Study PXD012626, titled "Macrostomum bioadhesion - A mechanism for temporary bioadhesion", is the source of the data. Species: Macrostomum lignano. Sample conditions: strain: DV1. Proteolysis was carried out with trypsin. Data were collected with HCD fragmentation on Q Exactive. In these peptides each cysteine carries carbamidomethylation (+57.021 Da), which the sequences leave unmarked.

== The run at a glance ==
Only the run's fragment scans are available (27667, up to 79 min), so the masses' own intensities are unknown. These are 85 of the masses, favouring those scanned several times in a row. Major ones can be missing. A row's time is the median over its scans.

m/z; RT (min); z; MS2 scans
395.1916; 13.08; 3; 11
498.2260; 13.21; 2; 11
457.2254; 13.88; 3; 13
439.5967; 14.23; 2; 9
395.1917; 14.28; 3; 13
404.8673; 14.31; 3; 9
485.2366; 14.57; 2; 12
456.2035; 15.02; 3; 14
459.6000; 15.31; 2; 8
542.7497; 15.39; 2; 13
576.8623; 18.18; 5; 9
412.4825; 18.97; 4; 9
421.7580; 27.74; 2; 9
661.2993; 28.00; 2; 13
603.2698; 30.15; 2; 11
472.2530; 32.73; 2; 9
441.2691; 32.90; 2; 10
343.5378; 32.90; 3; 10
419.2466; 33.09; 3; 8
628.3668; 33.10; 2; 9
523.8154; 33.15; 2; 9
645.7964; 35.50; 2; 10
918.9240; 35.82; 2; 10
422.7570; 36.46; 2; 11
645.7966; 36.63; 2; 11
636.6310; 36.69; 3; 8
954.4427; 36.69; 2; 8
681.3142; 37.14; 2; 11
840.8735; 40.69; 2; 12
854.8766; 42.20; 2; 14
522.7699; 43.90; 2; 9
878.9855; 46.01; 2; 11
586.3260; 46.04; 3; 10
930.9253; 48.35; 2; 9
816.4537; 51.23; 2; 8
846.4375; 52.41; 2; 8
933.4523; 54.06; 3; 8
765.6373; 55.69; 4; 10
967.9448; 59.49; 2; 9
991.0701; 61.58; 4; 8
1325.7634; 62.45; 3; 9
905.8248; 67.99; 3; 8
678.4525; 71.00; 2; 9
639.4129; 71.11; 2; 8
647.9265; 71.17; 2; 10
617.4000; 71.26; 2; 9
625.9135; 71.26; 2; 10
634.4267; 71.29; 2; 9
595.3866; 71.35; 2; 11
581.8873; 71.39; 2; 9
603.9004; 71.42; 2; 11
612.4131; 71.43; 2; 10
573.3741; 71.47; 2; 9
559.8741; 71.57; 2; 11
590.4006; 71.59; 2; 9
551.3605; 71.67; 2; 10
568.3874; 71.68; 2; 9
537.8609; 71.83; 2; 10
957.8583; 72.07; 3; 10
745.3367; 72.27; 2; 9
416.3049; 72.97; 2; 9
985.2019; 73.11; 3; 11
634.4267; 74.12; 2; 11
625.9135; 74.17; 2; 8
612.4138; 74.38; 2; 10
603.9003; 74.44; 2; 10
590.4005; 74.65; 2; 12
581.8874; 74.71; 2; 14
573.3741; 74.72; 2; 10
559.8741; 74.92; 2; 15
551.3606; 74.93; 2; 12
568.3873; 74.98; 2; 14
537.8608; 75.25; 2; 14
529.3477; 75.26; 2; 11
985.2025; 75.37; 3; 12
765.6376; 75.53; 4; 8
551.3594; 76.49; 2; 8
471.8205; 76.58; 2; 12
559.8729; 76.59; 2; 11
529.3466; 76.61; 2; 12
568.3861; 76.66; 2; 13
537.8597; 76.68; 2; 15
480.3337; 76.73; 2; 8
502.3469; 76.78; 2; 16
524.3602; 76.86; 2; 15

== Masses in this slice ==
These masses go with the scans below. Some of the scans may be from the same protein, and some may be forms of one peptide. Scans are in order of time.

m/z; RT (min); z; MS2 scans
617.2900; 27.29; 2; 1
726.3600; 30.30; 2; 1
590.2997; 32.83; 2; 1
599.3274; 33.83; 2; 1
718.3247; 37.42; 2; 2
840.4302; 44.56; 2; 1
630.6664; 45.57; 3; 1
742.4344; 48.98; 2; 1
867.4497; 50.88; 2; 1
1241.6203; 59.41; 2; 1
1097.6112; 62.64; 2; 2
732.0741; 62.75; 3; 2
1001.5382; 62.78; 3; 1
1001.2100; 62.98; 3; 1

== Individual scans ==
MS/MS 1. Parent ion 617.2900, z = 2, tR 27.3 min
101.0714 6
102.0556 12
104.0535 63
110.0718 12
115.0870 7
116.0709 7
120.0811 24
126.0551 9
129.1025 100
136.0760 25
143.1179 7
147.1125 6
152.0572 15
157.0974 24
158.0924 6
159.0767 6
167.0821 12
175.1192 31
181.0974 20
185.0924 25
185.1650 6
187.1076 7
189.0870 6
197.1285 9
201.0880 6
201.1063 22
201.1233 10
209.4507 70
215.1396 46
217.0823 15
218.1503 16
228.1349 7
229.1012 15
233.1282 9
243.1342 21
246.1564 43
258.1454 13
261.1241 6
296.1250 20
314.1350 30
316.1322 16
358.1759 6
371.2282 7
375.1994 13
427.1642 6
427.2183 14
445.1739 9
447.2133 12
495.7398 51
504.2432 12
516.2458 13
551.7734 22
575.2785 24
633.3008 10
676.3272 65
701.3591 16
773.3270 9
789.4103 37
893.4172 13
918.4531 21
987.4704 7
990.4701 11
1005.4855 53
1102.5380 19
Leading candidate: MPSELTAEEAR (very strong)
Ion assignments: E immonium at 102.06 | M immonium at 104.05 | y1-NH3 at 158.09 | y1 at 175.12 | a2 at 201.11 | b2 at 229.10 | y2 at 246.16 | internal PSE-H2O at 296.13 | internal PSE at 314.14 | b3 at 316.13 | y3-NH3 at 358.18 | y3 at 375.20 | b4-H2O at 427.16 | internal PSEL at 427.22 | b4 at 445.17 | y4 at 504.24 | y10++ at 551.77 | y5 at 575.28 | y6 at 676.33 | y7 at 789.41 | y8 at 918.45 | y9-H2O at 987.47 | y9 at 1005.49 | y10 at 1102.54

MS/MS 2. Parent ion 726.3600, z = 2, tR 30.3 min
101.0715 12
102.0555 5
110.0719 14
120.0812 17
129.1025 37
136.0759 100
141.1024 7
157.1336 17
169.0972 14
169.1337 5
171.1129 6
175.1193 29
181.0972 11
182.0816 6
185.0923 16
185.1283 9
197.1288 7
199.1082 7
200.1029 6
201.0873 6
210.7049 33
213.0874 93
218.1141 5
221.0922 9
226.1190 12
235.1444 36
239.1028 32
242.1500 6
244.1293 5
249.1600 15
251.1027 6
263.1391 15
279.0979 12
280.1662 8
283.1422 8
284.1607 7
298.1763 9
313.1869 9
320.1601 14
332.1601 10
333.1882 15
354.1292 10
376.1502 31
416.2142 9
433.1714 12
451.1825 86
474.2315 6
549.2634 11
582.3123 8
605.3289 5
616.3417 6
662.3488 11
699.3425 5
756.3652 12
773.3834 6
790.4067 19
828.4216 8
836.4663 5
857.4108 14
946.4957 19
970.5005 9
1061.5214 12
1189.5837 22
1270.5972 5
Leading candidate: VYGADGVQLTDSAR (very strong)
Ion assignments: Q immonium at 101.07 | Y immonium at 136.08 | y1 at 175.12 | a2 at 235.14 | b2 at 263.14 | b3 at 320.16 | y3 at 333.19 | y5 at 549.26 | y6 at 662.35 | y7-NH3 at 773.38 | y7 at 790.41 | y9 at 946.50 | y10 at 1061.52 | y12 at 1189.58

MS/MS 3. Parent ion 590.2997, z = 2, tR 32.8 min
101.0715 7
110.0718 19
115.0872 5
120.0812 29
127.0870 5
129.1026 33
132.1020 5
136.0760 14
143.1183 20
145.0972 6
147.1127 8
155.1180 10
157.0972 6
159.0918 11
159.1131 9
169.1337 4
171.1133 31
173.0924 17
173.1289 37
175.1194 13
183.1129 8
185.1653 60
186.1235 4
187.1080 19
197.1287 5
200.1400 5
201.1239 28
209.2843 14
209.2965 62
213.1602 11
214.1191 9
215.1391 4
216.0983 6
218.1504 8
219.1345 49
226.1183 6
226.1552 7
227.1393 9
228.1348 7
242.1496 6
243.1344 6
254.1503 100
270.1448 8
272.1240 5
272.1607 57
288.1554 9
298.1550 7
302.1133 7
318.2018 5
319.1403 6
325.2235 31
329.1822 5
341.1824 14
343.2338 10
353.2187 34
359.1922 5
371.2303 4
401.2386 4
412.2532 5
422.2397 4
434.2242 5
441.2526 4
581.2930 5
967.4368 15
Leading candidate: LVGDVDFSEAK (very strong)
Ion assignments: F immonium at 120.08 | y1-H2O at 129.10 | y1 at 147.11 | a2 at 185.17 | y2-H2O at 200.14 | y2-NH3 at 201.12 | b2 at 213.16 | y2 at 218.15 | y3-H2O at 329.18 | y4 at 434.22 | y5 at 581.29 | y9 at 967.44

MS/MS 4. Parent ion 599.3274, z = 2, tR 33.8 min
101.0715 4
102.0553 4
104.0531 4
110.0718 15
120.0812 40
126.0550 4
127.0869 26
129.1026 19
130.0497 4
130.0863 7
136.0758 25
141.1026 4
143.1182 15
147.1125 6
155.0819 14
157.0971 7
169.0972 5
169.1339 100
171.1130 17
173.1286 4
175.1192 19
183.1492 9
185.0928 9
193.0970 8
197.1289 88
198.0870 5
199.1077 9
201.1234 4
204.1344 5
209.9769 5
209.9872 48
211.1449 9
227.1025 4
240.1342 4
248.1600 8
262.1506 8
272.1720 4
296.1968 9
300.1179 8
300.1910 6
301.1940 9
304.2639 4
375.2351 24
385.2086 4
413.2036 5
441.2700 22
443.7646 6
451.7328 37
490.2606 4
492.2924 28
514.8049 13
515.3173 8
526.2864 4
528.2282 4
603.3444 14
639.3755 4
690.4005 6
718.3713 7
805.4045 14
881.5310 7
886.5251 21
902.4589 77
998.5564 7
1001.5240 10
Leading candidate: VPVPSDIDISR (very strong)
Ion assignments: internal PS-CO at 157.10 | a2 at 169.13 | internal IS-CO at 173.13 | y1 at 175.12 | internal PS at 185.09 | b2 at 197.13 | internal IS at 201.12 | y2 at 262.15 | b3 at 296.20 | internal PSD at 300.12 | y3 at 375.24 | internal PSDI at 413.20 | y8++ at 451.73 | y4 at 490.26 | internal PSDID at 528.23 | y5 at 603.34 | y6 at 718.37 | y7 at 805.40 | y8 at 902.46 | y9 at 1001.52

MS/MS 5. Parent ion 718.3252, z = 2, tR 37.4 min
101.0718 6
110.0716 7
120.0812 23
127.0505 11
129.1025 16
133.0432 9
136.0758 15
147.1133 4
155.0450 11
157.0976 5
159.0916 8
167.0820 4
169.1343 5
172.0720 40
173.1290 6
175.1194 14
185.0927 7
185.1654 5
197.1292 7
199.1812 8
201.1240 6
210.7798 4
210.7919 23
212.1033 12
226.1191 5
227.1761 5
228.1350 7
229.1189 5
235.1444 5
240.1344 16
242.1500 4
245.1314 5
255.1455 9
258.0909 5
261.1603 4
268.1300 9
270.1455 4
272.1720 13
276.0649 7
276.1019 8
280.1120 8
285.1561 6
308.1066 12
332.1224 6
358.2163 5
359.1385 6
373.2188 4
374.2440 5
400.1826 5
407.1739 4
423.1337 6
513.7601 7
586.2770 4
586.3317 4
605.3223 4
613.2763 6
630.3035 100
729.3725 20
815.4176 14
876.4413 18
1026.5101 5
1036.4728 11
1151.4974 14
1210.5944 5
Leading candidate: GNLDCFVPCTPR (very strong)
Ion assignments: F immonium at 120.08 | C(cam) immonium at 133.04 | b2-NH3 at 155.05 | internal VP-CO at 169.13 | b2 at 172.07 | y1 at 175.12 | internal VP at 197.13 | internal LD-CO at 201.12 | internal NL at 228.14 | internal LD at 229.12 | y2-NH3 at 255.15 | internal PC at 258.09 | b3-NH3 at 268.13 | y2 at 272.17 | internal DC at 276.06 | internal CF-CO at 280.11 | b3 at 285.16 | internal CF at 308.11 | internal PCT at 359.14 | y3 at 373.22 | b4 at 400.18 | internal CFV at 407.17 | internal DCF at 423.13 | y5-NH3 at 613.28 | y5 at 630.30 | y6 at 729.37 | y7 at 876.44 | y8 at 1036.47 | y9 at 1151.50

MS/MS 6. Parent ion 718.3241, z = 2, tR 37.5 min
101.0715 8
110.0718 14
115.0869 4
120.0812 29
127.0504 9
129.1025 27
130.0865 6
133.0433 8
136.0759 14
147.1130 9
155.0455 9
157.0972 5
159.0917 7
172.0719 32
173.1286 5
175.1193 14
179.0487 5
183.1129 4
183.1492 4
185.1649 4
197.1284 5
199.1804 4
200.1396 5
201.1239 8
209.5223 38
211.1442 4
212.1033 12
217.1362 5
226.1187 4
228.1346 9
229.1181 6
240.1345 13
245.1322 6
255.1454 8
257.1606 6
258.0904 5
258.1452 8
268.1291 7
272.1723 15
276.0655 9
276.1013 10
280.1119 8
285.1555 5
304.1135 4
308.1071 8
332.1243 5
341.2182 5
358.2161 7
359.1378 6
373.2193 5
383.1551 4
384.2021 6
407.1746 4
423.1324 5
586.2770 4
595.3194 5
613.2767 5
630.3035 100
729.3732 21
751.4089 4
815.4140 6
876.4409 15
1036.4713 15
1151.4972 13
Same precursor as scan 5 and at about the same time. Recurring here: that scan's y1, y2, y3, y5, y6, y7, y8 and y9.
Leading candidate: GNLDCFVPCTPR (very strong)
Ion assignments: F immonium at 120.08 | C(cam) immonium at 133.04 | b2-NH3 at 155.05 | b2 at 172.07 | y1 at 175.12 | internal VP at 197.13 | internal NL-CO at 200.14 | internal LD-CO at 201.12 | internal NL at 228.13 | internal LD at 229.12 | y2-NH3 at 255.15 | a3 at 257.16 | internal PC at 258.09 | b3-NH3 at 268.13 | y2 at 272.17 | internal DC at 276.07 | internal CF-CO at 280.11 | b3 at 285.16 | internal CF at 308.11 | internal PCT at 359.14 | y3 at 373.22 | b4-NH3 at 383.16 | internal CFV at 407.17 | internal DCF at 423.13 | y5-NH3 at 613.28 | y5 at 630.30 | y6 at 729.37 | y7 at 876.44 | y8 at 1036.47 | y9 at 1151.50

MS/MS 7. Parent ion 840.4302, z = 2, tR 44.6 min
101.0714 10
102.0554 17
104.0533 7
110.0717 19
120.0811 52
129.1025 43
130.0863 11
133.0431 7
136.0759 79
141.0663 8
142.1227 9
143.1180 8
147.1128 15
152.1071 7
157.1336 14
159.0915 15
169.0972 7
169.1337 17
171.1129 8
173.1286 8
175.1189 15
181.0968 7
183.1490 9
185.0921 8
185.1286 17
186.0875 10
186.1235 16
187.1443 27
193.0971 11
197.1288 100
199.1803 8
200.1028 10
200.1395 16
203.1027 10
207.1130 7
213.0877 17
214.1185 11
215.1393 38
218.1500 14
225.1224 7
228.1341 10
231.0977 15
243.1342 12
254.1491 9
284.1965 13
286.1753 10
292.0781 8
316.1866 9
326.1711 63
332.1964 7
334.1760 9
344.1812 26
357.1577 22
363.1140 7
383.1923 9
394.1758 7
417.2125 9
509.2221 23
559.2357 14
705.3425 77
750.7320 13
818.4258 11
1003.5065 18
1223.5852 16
Leading candidate: LTELGYANLPVCMAK (very strong)
Ion assignments: E immonium at 102.06 | M immonium at 104.05 | y1-H2O at 129.10 | y1-NH3 at 130.09 | C(cam) immonium at 133.04 | Y immonium at 136.08 | internal LG-CO at 143.12 | y1 at 147.11 | internal LG at 171.11 | internal AN at 186.09 | a2 at 187.14 | b2-H2O at 197.13 | y2-H2O at 200.14 | internal TE-CO at 203.10 | internal TE-H2O at 213.09 | b2 at 215.14 | y2 at 218.15 | internal EL-H2O at 225.12 | internal NL at 228.13 | internal TE at 231.10 | internal EL at 243.13 | internal CM at 292.08 | a3 at 316.19 | b3-H2O at 326.17 | internal LGY at 334.18 | b3 at 344.18 | internal PVC at 357.16 | internal CMA at 363.11 | y4 at 509.22 | internal PVCMA at 559.24 | y6 at 705.34 | y7 at 818.43 | y9 at 1003.51 | y11 at 1223.59

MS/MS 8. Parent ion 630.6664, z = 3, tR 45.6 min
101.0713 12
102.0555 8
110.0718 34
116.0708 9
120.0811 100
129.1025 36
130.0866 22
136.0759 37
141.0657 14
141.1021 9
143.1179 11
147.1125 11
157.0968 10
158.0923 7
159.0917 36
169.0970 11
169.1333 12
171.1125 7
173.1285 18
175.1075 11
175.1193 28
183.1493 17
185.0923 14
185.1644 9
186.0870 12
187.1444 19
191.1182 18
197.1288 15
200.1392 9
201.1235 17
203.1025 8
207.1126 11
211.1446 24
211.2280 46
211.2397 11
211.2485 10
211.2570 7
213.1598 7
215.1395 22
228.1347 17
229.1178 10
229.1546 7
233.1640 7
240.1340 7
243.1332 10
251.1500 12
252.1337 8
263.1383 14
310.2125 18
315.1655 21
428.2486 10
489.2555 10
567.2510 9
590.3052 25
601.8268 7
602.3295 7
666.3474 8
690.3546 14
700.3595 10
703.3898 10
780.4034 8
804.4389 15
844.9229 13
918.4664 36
Leading candidate: AFSRLDIDPATITWQR (strong)
Ion assignments: Q immonium at 101.07 | F immonium at 120.08 | y1-NH3 at 158.09 | W immonium at 159.09 | y1 at 175.12 | a2 at 191.12 | y3 at 489.26 | y4 at 590.31 | b6 at 690.35 | y5 at 703.39 | y6 at 804.44 | b8 at 918.47

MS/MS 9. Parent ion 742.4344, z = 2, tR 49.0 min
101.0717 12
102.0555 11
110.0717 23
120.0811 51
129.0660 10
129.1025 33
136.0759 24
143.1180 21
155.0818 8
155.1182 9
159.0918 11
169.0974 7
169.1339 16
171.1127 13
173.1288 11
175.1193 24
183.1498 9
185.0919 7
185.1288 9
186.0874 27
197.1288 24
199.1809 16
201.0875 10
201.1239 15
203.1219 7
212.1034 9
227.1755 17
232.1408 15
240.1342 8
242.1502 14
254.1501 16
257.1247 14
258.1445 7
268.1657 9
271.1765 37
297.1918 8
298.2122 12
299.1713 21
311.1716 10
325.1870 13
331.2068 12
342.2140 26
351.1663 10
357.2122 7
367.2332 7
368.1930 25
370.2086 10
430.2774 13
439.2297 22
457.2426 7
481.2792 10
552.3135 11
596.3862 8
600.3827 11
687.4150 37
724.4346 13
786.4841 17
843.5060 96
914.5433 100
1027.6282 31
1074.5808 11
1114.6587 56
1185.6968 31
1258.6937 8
Leading candidate: GAGLASLAGVSAVVVGR (very strong)
Ion assignments: a2 at 101.07 | b2 at 129.07 | internal GL-CO at 143.12 | internal GL at 171.11 | internal SL-CO at 173.13 | y1 at 175.12 | internal LA at 185.13 | b3 at 186.09 | internal SL at 201.12 | y2 at 232.14 | internal VSA-H2O at 240.13 | internal AGL at 242.15 | internal VSA at 258.14 | a4 at 271.18 | internal VVV at 298.21 | b4 at 299.17 | y3 at 331.21 | a5 at 342.21 | internal VSAV at 357.21 | b5 at 370.21 | y4 at 430.28 | b6-H2O at 439.23 | b6 at 457.24 | b7-H2O at 552.31 | y6 at 600.38 | y7 at 687.42 | y8 at 786.48 | y9 at 843.51 | y10 at 914.54 | y11 at 1027.63 | y12 at 1114.66 | y13 at 1185.70

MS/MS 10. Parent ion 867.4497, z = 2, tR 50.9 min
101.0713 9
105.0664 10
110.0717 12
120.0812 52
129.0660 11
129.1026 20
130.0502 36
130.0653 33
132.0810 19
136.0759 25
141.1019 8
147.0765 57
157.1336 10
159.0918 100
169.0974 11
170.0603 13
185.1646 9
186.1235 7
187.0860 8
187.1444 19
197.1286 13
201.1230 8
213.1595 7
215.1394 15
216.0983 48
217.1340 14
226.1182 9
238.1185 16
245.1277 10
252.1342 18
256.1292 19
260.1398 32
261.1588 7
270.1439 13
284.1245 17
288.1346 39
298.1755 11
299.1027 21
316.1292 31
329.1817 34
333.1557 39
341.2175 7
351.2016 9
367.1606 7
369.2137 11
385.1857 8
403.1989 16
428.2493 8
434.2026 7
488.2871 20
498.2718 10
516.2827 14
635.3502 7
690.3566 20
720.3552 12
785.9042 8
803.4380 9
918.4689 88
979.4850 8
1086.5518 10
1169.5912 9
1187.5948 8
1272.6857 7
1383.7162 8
Relative to scan 8, this peptide measures about 156.09 Da lighter. Recurring here: scan 8's b6 and b8. Moved by the same mass: that scan's y3 to 333.16 (y2 here), y4 to 434.20 (y3 here).
Leading candidate: AFSRLDIDPATITWQ (very strong)
Ion assignments: Q immonium at 101.07 | F immonium at 120.08 | y1-H2O at 129.07 | y1-NH3 at 130.05 | internal PA-CO at 141.10 | y1 at 147.08 | W immonium at 159.09 | internal PA at 169.10 | internal TI-CO at 187.14 | internal TI-H2O at 197.13 | internal TI at 215.14 | internal PAT-H2O at 252.13 | internal PAT at 270.14 | internal DPA at 284.12 | b3-H2O at 288.13 | y2-NH3 at 316.13 | y2 at 333.16 | y3 at 434.20 | b6 at 690.36 | b14-NH3++ at 785.90 | b7 at 803.44 | b8 at 918.47 | b10 at 1086.55 | b11-H2O at 1169.59 | b11 at 1187.59 | b13-H2O at 1383.72

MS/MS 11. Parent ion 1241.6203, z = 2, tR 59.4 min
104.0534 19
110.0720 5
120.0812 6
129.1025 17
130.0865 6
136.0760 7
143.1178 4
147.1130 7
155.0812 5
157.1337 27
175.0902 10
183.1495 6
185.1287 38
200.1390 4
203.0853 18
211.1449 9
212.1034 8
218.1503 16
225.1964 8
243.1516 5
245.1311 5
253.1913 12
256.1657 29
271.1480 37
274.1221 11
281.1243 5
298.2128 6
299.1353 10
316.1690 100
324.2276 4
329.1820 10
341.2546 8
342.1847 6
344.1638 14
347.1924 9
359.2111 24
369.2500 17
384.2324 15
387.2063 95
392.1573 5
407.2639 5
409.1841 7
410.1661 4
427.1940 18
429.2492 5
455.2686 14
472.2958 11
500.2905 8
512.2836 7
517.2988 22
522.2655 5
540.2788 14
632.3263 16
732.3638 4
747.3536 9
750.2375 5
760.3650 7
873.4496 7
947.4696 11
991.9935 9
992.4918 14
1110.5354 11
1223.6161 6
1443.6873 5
Leading candidate: ALMALPGGSQLGYLYSLDDGLEAK (strong)
Ion assignments: M immonium at 104.05 | y1-H2O at 129.10 | y1-NH3 at 130.09 | Y immonium at 136.08 | y1 at 147.11 | internal PG at 155.08 | a2 at 157.13 | internal MA-CO at 175.09 | internal LP-CO at 183.15 | b2 at 185.13 | y2-H2O at 200.14 | internal MA at 203.09 | internal LP at 211.14 | internal PGG at 212.10 | y2 at 218.15 | internal LM at 245.13 | internal PGGS at 299.14 | b3 at 316.17 | y3-H2O at 329.18 | y3 at 347.19 | a4 at 359.21 | b4 at 387.21 | internal PGGSQ at 427.19 | a5 at 472.30 | b5 at 500.29 | y5 at 517.30 | internal PGGSQL at 540.28 | y6 at 632.33 | y7 at 747.35 | y9 at 947.47 | y19++ at 991.99 | y19++ 13C at 992.49 | y10 at 1110.54 | y11 at 1223.62

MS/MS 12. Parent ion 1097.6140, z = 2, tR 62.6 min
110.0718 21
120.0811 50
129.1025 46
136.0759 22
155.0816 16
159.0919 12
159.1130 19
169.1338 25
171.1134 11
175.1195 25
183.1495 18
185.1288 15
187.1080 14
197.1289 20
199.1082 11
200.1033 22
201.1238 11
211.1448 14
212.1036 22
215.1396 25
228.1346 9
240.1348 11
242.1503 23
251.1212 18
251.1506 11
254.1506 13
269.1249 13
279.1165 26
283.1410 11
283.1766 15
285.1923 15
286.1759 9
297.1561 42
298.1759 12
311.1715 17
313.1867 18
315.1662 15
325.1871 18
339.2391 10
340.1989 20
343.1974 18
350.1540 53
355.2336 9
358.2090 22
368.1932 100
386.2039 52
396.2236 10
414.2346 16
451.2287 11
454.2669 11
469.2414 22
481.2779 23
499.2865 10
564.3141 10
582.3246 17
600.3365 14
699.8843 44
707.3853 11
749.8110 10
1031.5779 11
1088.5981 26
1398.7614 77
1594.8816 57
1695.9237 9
Leading candidate: SVAGAITPVPGGVGPMTVAMLLR (strong)
Ion assignments: internal PG at 155.08 | a2 at 159.11 | internal PV-CO at 169.13 | internal VA at 171.11 | y1 at 175.12 | internal AI at 185.13 | b2 at 187.11 | internal PV at 197.13 | internal TP at 199.11 | internal AGA at 200.10 | internal TV at 201.12 | internal PGG at 212.10 | internal IT at 215.14 | internal VAG at 228.13 | b3-H2O at 240.13 | internal GAI at 242.15 | internal VPG at 254.15 | internal AIT at 286.18 | b4-H2O at 297.16 | internal TPV at 298.18 | internal VPGG at 311.17 | internal AGAI at 313.19 | b4 at 315.17 | internal GAIT at 343.20 | a5 at 358.21 | b5-H2O at 368.19 | b5 at 386.20 | b6-H2O at 481.28 | b6 at 499.29 | b7-H2O at 582.32 | b7 at 600.34 | y14++ at 699.88 | y9 at 1031.58 | y10 at 1088.60 | y14 at 1398.76 | y16 at 1594.88 | y17 at 1695.92

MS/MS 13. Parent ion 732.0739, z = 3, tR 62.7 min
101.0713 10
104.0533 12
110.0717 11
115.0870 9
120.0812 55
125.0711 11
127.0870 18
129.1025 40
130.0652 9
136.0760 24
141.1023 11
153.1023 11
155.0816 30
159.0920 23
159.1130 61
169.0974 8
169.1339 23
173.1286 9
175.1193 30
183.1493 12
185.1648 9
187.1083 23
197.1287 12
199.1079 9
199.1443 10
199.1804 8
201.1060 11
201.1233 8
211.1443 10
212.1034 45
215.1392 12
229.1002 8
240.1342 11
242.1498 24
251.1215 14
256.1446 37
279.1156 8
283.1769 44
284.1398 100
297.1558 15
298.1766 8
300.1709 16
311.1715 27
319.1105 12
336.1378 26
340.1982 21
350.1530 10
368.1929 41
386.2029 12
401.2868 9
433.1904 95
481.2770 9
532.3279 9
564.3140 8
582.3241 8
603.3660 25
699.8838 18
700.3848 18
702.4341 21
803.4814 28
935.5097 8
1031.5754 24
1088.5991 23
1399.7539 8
The same neutral mass as scan 12, at another charge and at about the same time. The peaks in common include that scan's b2, b5, y1, y9, y10 and y14++.
Leading candidate: SVAGAITPVPGGVGPMTVAMLLR (very strong)
Ion assignments: M immonium at 104.05 | a2 at 159.11 | b2-H2O at 169.10 | y1 at 175.12 | b2 at 187.11 | internal PGG at 212.10 | b3-H2O at 240.13 | internal GAI at 242.15 | b4-H2O at 297.16 | internal TPV at 298.18 | internal VPGG at 311.17 | b5-H2O at 368.19 | b5 at 386.20 | y3 at 401.29 | b6-H2O at 481.28 | y4 at 532.33 | b7-H2O at 582.32 | y5 at 603.37 | y14++ at 699.88 | y14++ 13C at 700.38 | y6 at 702.43 | y7 at 803.48 | y9 at 1031.58 | y10 at 1088.60

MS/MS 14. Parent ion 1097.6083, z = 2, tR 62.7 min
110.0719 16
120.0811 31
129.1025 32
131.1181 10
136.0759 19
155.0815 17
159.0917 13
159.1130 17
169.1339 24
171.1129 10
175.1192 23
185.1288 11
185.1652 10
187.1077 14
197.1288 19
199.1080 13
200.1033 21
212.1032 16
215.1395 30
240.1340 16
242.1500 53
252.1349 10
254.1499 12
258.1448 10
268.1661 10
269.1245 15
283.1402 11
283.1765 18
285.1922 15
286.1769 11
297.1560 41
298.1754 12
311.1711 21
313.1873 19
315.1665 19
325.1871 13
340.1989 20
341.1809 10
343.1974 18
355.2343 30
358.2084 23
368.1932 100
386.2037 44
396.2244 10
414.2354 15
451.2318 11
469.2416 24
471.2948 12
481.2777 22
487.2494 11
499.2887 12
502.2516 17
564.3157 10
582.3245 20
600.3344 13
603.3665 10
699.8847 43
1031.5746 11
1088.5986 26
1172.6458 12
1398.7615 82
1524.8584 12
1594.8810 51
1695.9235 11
The same neutral mass as scan 13, in a different charge state and at about the same time. Recurring here: scan 13's b2, b5, y1, y5, y9, y10 and y14++.
Leading candidate: SVAGAITPVPGGVGPMTVAMLLR (very strong)
Ion assignments: internal PG at 155.08 | a2 at 159.11 | internal PV-CO at 169.13 | internal VA at 171.11 | y1 at 175.12 | internal AI at 185.13 | b2 at 187.11 | internal PV at 197.13 | internal TP at 199.11 | internal AGA at 200.10 | internal PGG at 212.10 | internal IT at 215.14 | b3-H2O at 240.13 | internal GAI at 242.15 | internal VPG at 254.15 | b3 at 258.14 | internal AIT-H2O at 268.17 | internal AIT at 286.18 | b4-H2O at 297.16 | internal TPV at 298.18 | internal VPGG at 311.17 | internal AGAI at 313.19 | b4 at 315.17 | internal GAIT at 343.20 | a5 at 358.21 | b5-H2O at 368.19 | b5 at 386.20 | a6 at 471.29 | b6-H2O at 481.28 | b6 at 499.29 | b7-H2O at 582.32 | b7 at 600.33 | y5 at 603.37 | y14++ at 699.88 | y9 at 1031.57 | y10 at 1088.60 | y14 at 1398.76 | y16 at 1594.88 | y17 at 1695.92

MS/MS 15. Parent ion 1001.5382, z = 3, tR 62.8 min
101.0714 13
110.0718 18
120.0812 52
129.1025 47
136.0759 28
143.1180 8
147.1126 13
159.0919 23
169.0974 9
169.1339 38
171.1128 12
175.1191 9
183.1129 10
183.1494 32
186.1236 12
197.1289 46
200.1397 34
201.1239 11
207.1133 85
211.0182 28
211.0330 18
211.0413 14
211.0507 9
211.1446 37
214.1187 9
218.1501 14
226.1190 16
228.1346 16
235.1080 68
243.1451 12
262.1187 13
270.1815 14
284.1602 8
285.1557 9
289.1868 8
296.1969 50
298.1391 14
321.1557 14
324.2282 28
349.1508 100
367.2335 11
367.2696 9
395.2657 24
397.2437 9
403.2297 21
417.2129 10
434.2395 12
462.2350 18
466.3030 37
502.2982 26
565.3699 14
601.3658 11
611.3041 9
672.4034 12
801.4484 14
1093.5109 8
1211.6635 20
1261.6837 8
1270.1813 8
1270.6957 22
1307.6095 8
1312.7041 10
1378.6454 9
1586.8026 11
Leading candidate: SFNLPVVVAVN[Deamidated]KFGTDTPAELEAVVNAAK selected as M+1 (weak); SFNLPVVVAVNKFGTDTPAELEAVVNAAK selected as M+2 (weak)
Deamidation and a 13C precursor both add about 1 Da.
Ion assignments under the best match: F immonium at 120.08 | y1-H2O at 129.10 | y1 at 147.11 | y2-H2O at 200.14 | y2-NH3 at 201.12 | a2 at 207.11 | y2 at 218.15 | b2 at 235.11 | internal VVA at 270.18 | internal VNA at 285.16 | y3 at 289.19 | internal PVV at 296.20 | internal PAE at 298.14 | a3 at 321.16 | b3 at 349.15 | internal PVVV at 395.27 | y4 at 403.23 | a4 at 434.24 | b4 at 462.24 | internal PVVVA at 466.30 | y5 at 502.30 | internal PVVVAV at 565.37 | y6 at 601.37 | internal PAELEA at 611.30 | y7 at 672.40 | y8 at 801.45 | y12 at 1211.66 | y25-H2O++ at 1261.68 | y13 at 1312.70

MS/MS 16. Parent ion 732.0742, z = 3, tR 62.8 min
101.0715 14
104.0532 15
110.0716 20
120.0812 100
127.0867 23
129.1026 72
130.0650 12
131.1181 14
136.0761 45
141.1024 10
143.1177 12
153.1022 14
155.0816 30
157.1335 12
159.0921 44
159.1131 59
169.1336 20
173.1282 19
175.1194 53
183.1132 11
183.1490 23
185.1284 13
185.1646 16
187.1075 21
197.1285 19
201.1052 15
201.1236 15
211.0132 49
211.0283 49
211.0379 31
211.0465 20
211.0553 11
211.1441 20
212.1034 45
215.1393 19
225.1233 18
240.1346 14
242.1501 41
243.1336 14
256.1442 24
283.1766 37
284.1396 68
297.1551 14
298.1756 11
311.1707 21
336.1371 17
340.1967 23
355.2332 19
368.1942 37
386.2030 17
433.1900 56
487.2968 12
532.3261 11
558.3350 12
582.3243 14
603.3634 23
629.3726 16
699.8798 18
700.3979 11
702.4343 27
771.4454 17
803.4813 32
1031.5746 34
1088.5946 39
Same precursor as scan 13 and at about the same time. Recurring here: scan 13's y1, y4, y5, y6, y7, y9, y10 and y14++.
Leading candidate: SVAGAITPVPGGVGPMTVAMLLR (strong)
Ion assignments: M immonium at 104.05 | a2 at 159.11 | y1 at 175.12 | b2 at 187.11 | internal PGG at 212.10 | b3-H2O at 240.13 | internal GAI at 242.15 | b4-H2O at 297.16 | internal TPV at 298.18 | internal VPGG at 311.17 | b5-H2O at 368.19 | b5 at 386.20 | y4 at 532.33 | b7-H2O at 582.32 | y5 at 603.36 | y14++ at 699.88 | y6 at 702.43 | y7 at 803.48 | y9 at 1031.57 | y10 at 1088.59

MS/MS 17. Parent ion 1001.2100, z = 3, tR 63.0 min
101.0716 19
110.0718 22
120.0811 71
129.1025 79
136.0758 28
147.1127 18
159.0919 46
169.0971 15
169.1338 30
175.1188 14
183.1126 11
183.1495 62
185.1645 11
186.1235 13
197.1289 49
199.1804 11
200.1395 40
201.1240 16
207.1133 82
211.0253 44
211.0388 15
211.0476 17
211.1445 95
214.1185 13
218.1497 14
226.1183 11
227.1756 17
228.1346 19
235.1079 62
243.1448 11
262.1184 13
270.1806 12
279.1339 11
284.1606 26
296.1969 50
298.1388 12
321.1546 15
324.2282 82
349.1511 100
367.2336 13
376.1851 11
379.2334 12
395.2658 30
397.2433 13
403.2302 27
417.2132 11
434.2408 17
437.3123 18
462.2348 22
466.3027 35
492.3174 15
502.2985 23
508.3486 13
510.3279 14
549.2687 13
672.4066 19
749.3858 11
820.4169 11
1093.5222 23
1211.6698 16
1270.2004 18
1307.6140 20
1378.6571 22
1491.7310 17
Leading candidate: SFNLPVVVAVNKFGTDTPAELEAVVNAAK selected as M+1 (strong)
Ion assignments: F immonium at 120.08 | y1-H2O at 129.10 | y1 at 147.11 | y2-H2O at 200.14 | y2-NH3 at 201.12 | a2 at 207.11 | y2 at 218.15 | b2 at 235.11 | internal VVA at 270.18 | internal PVV at 296.20 | internal PAE at 298.14 | a3 at 321.15 | b3 at 349.15 | internal PVVV at 395.27 | y4 at 403.23 | a4 at 434.24 | b4 at 462.23 | internal PVVVA at 466.30 | y5 at 502.30 | y7 at 672.41 | y12 at 1211.67 | y25++ at 1270.20

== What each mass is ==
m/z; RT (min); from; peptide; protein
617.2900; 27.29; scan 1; MPSELTAEEAR; C-1-tetrahydrofolate synthase, cytoplasmic (A0A267H0D7)
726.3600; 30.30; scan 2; VYGADGVQLTDSAR; C-1-tetrahydrofolate synthase, cytoplasmic (A0A267H0D7)
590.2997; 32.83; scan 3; LVGDVDFSEAK; C-1-tetrahydrofolate synthase, cytoplasmic (A0A267H0D7)
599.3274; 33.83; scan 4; VPVPSDIDISR; C-1-tetrahydrofolate synthase, cytoplasmic (A0A267H0D7)
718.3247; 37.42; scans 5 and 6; GNLDCFVPCTPR; C-1-tetrahydrofolate synthase, cytoplasmic (A0A267H0D7)
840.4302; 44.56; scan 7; LTELGYANLPVCMAK; C-1-tetrahydrofolate synthase, cytoplasmic (A0A267H0D7)
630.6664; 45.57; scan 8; AFSRLDIDPATITWQR; C-1-tetrahydrofolate synthase, cytoplasmic (A0A267H0D7)
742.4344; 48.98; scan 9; GAGLASLAGVSAVVVGR; C-1-tetrahydrofolate synthase, cytoplasmic (A0A267H0D7)
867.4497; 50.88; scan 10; AFSRLDIDPATITWQ; C-1-tetrahydrofolate synthase, cytoplasmic (A0A267H0D7)
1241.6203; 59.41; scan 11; ALMALPGGSQLGYLYSLDDGLEAK; C-1-tetrahydrofolate synthase, cytoplasmic (A0A267H0D7)
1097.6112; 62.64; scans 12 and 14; SVAGAITPVPGGVGPMTVAMLLR; C-1-tetrahydrofolate synthase, cytoplasmic (A0A267H0D7)
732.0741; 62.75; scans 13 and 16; SVAGAITPVPGGVGPMTVAMLLR; C-1-tetrahydrofolate synthase, cytoplasmic (A0A267H0D7)
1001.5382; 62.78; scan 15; SFNLPVVVAVN[Deamidated]KFGTDTPAELEAVVNAAK selected as M+1 (uncertain); C-1-tetrahydrofolate synthase, cytoplasmic (A0A267H0D7)
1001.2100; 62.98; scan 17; SFNLPVVVAVNKFGTDTPAELEAVVNAAK selected as M+1; C-1-tetrahydrofolate synthase, cytoplasmic (A0A267H0D7)

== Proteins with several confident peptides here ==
- Scans 1, 2, 3, 4, 5, 6, 7, 8, 9, 10, 11, 12, 13, 14, 15, 16 and 17: 12 peptides of C-1-tetrahydrofolate synthase, cytoplasmic (BOX15_Mlig000257g1, A0A267H0D7). These scans cover residues 204-215, 226-242, 321-354, 384-394, 572-598, 814-842, 868-891, 899-912 and 918-932 of its 1001 residues.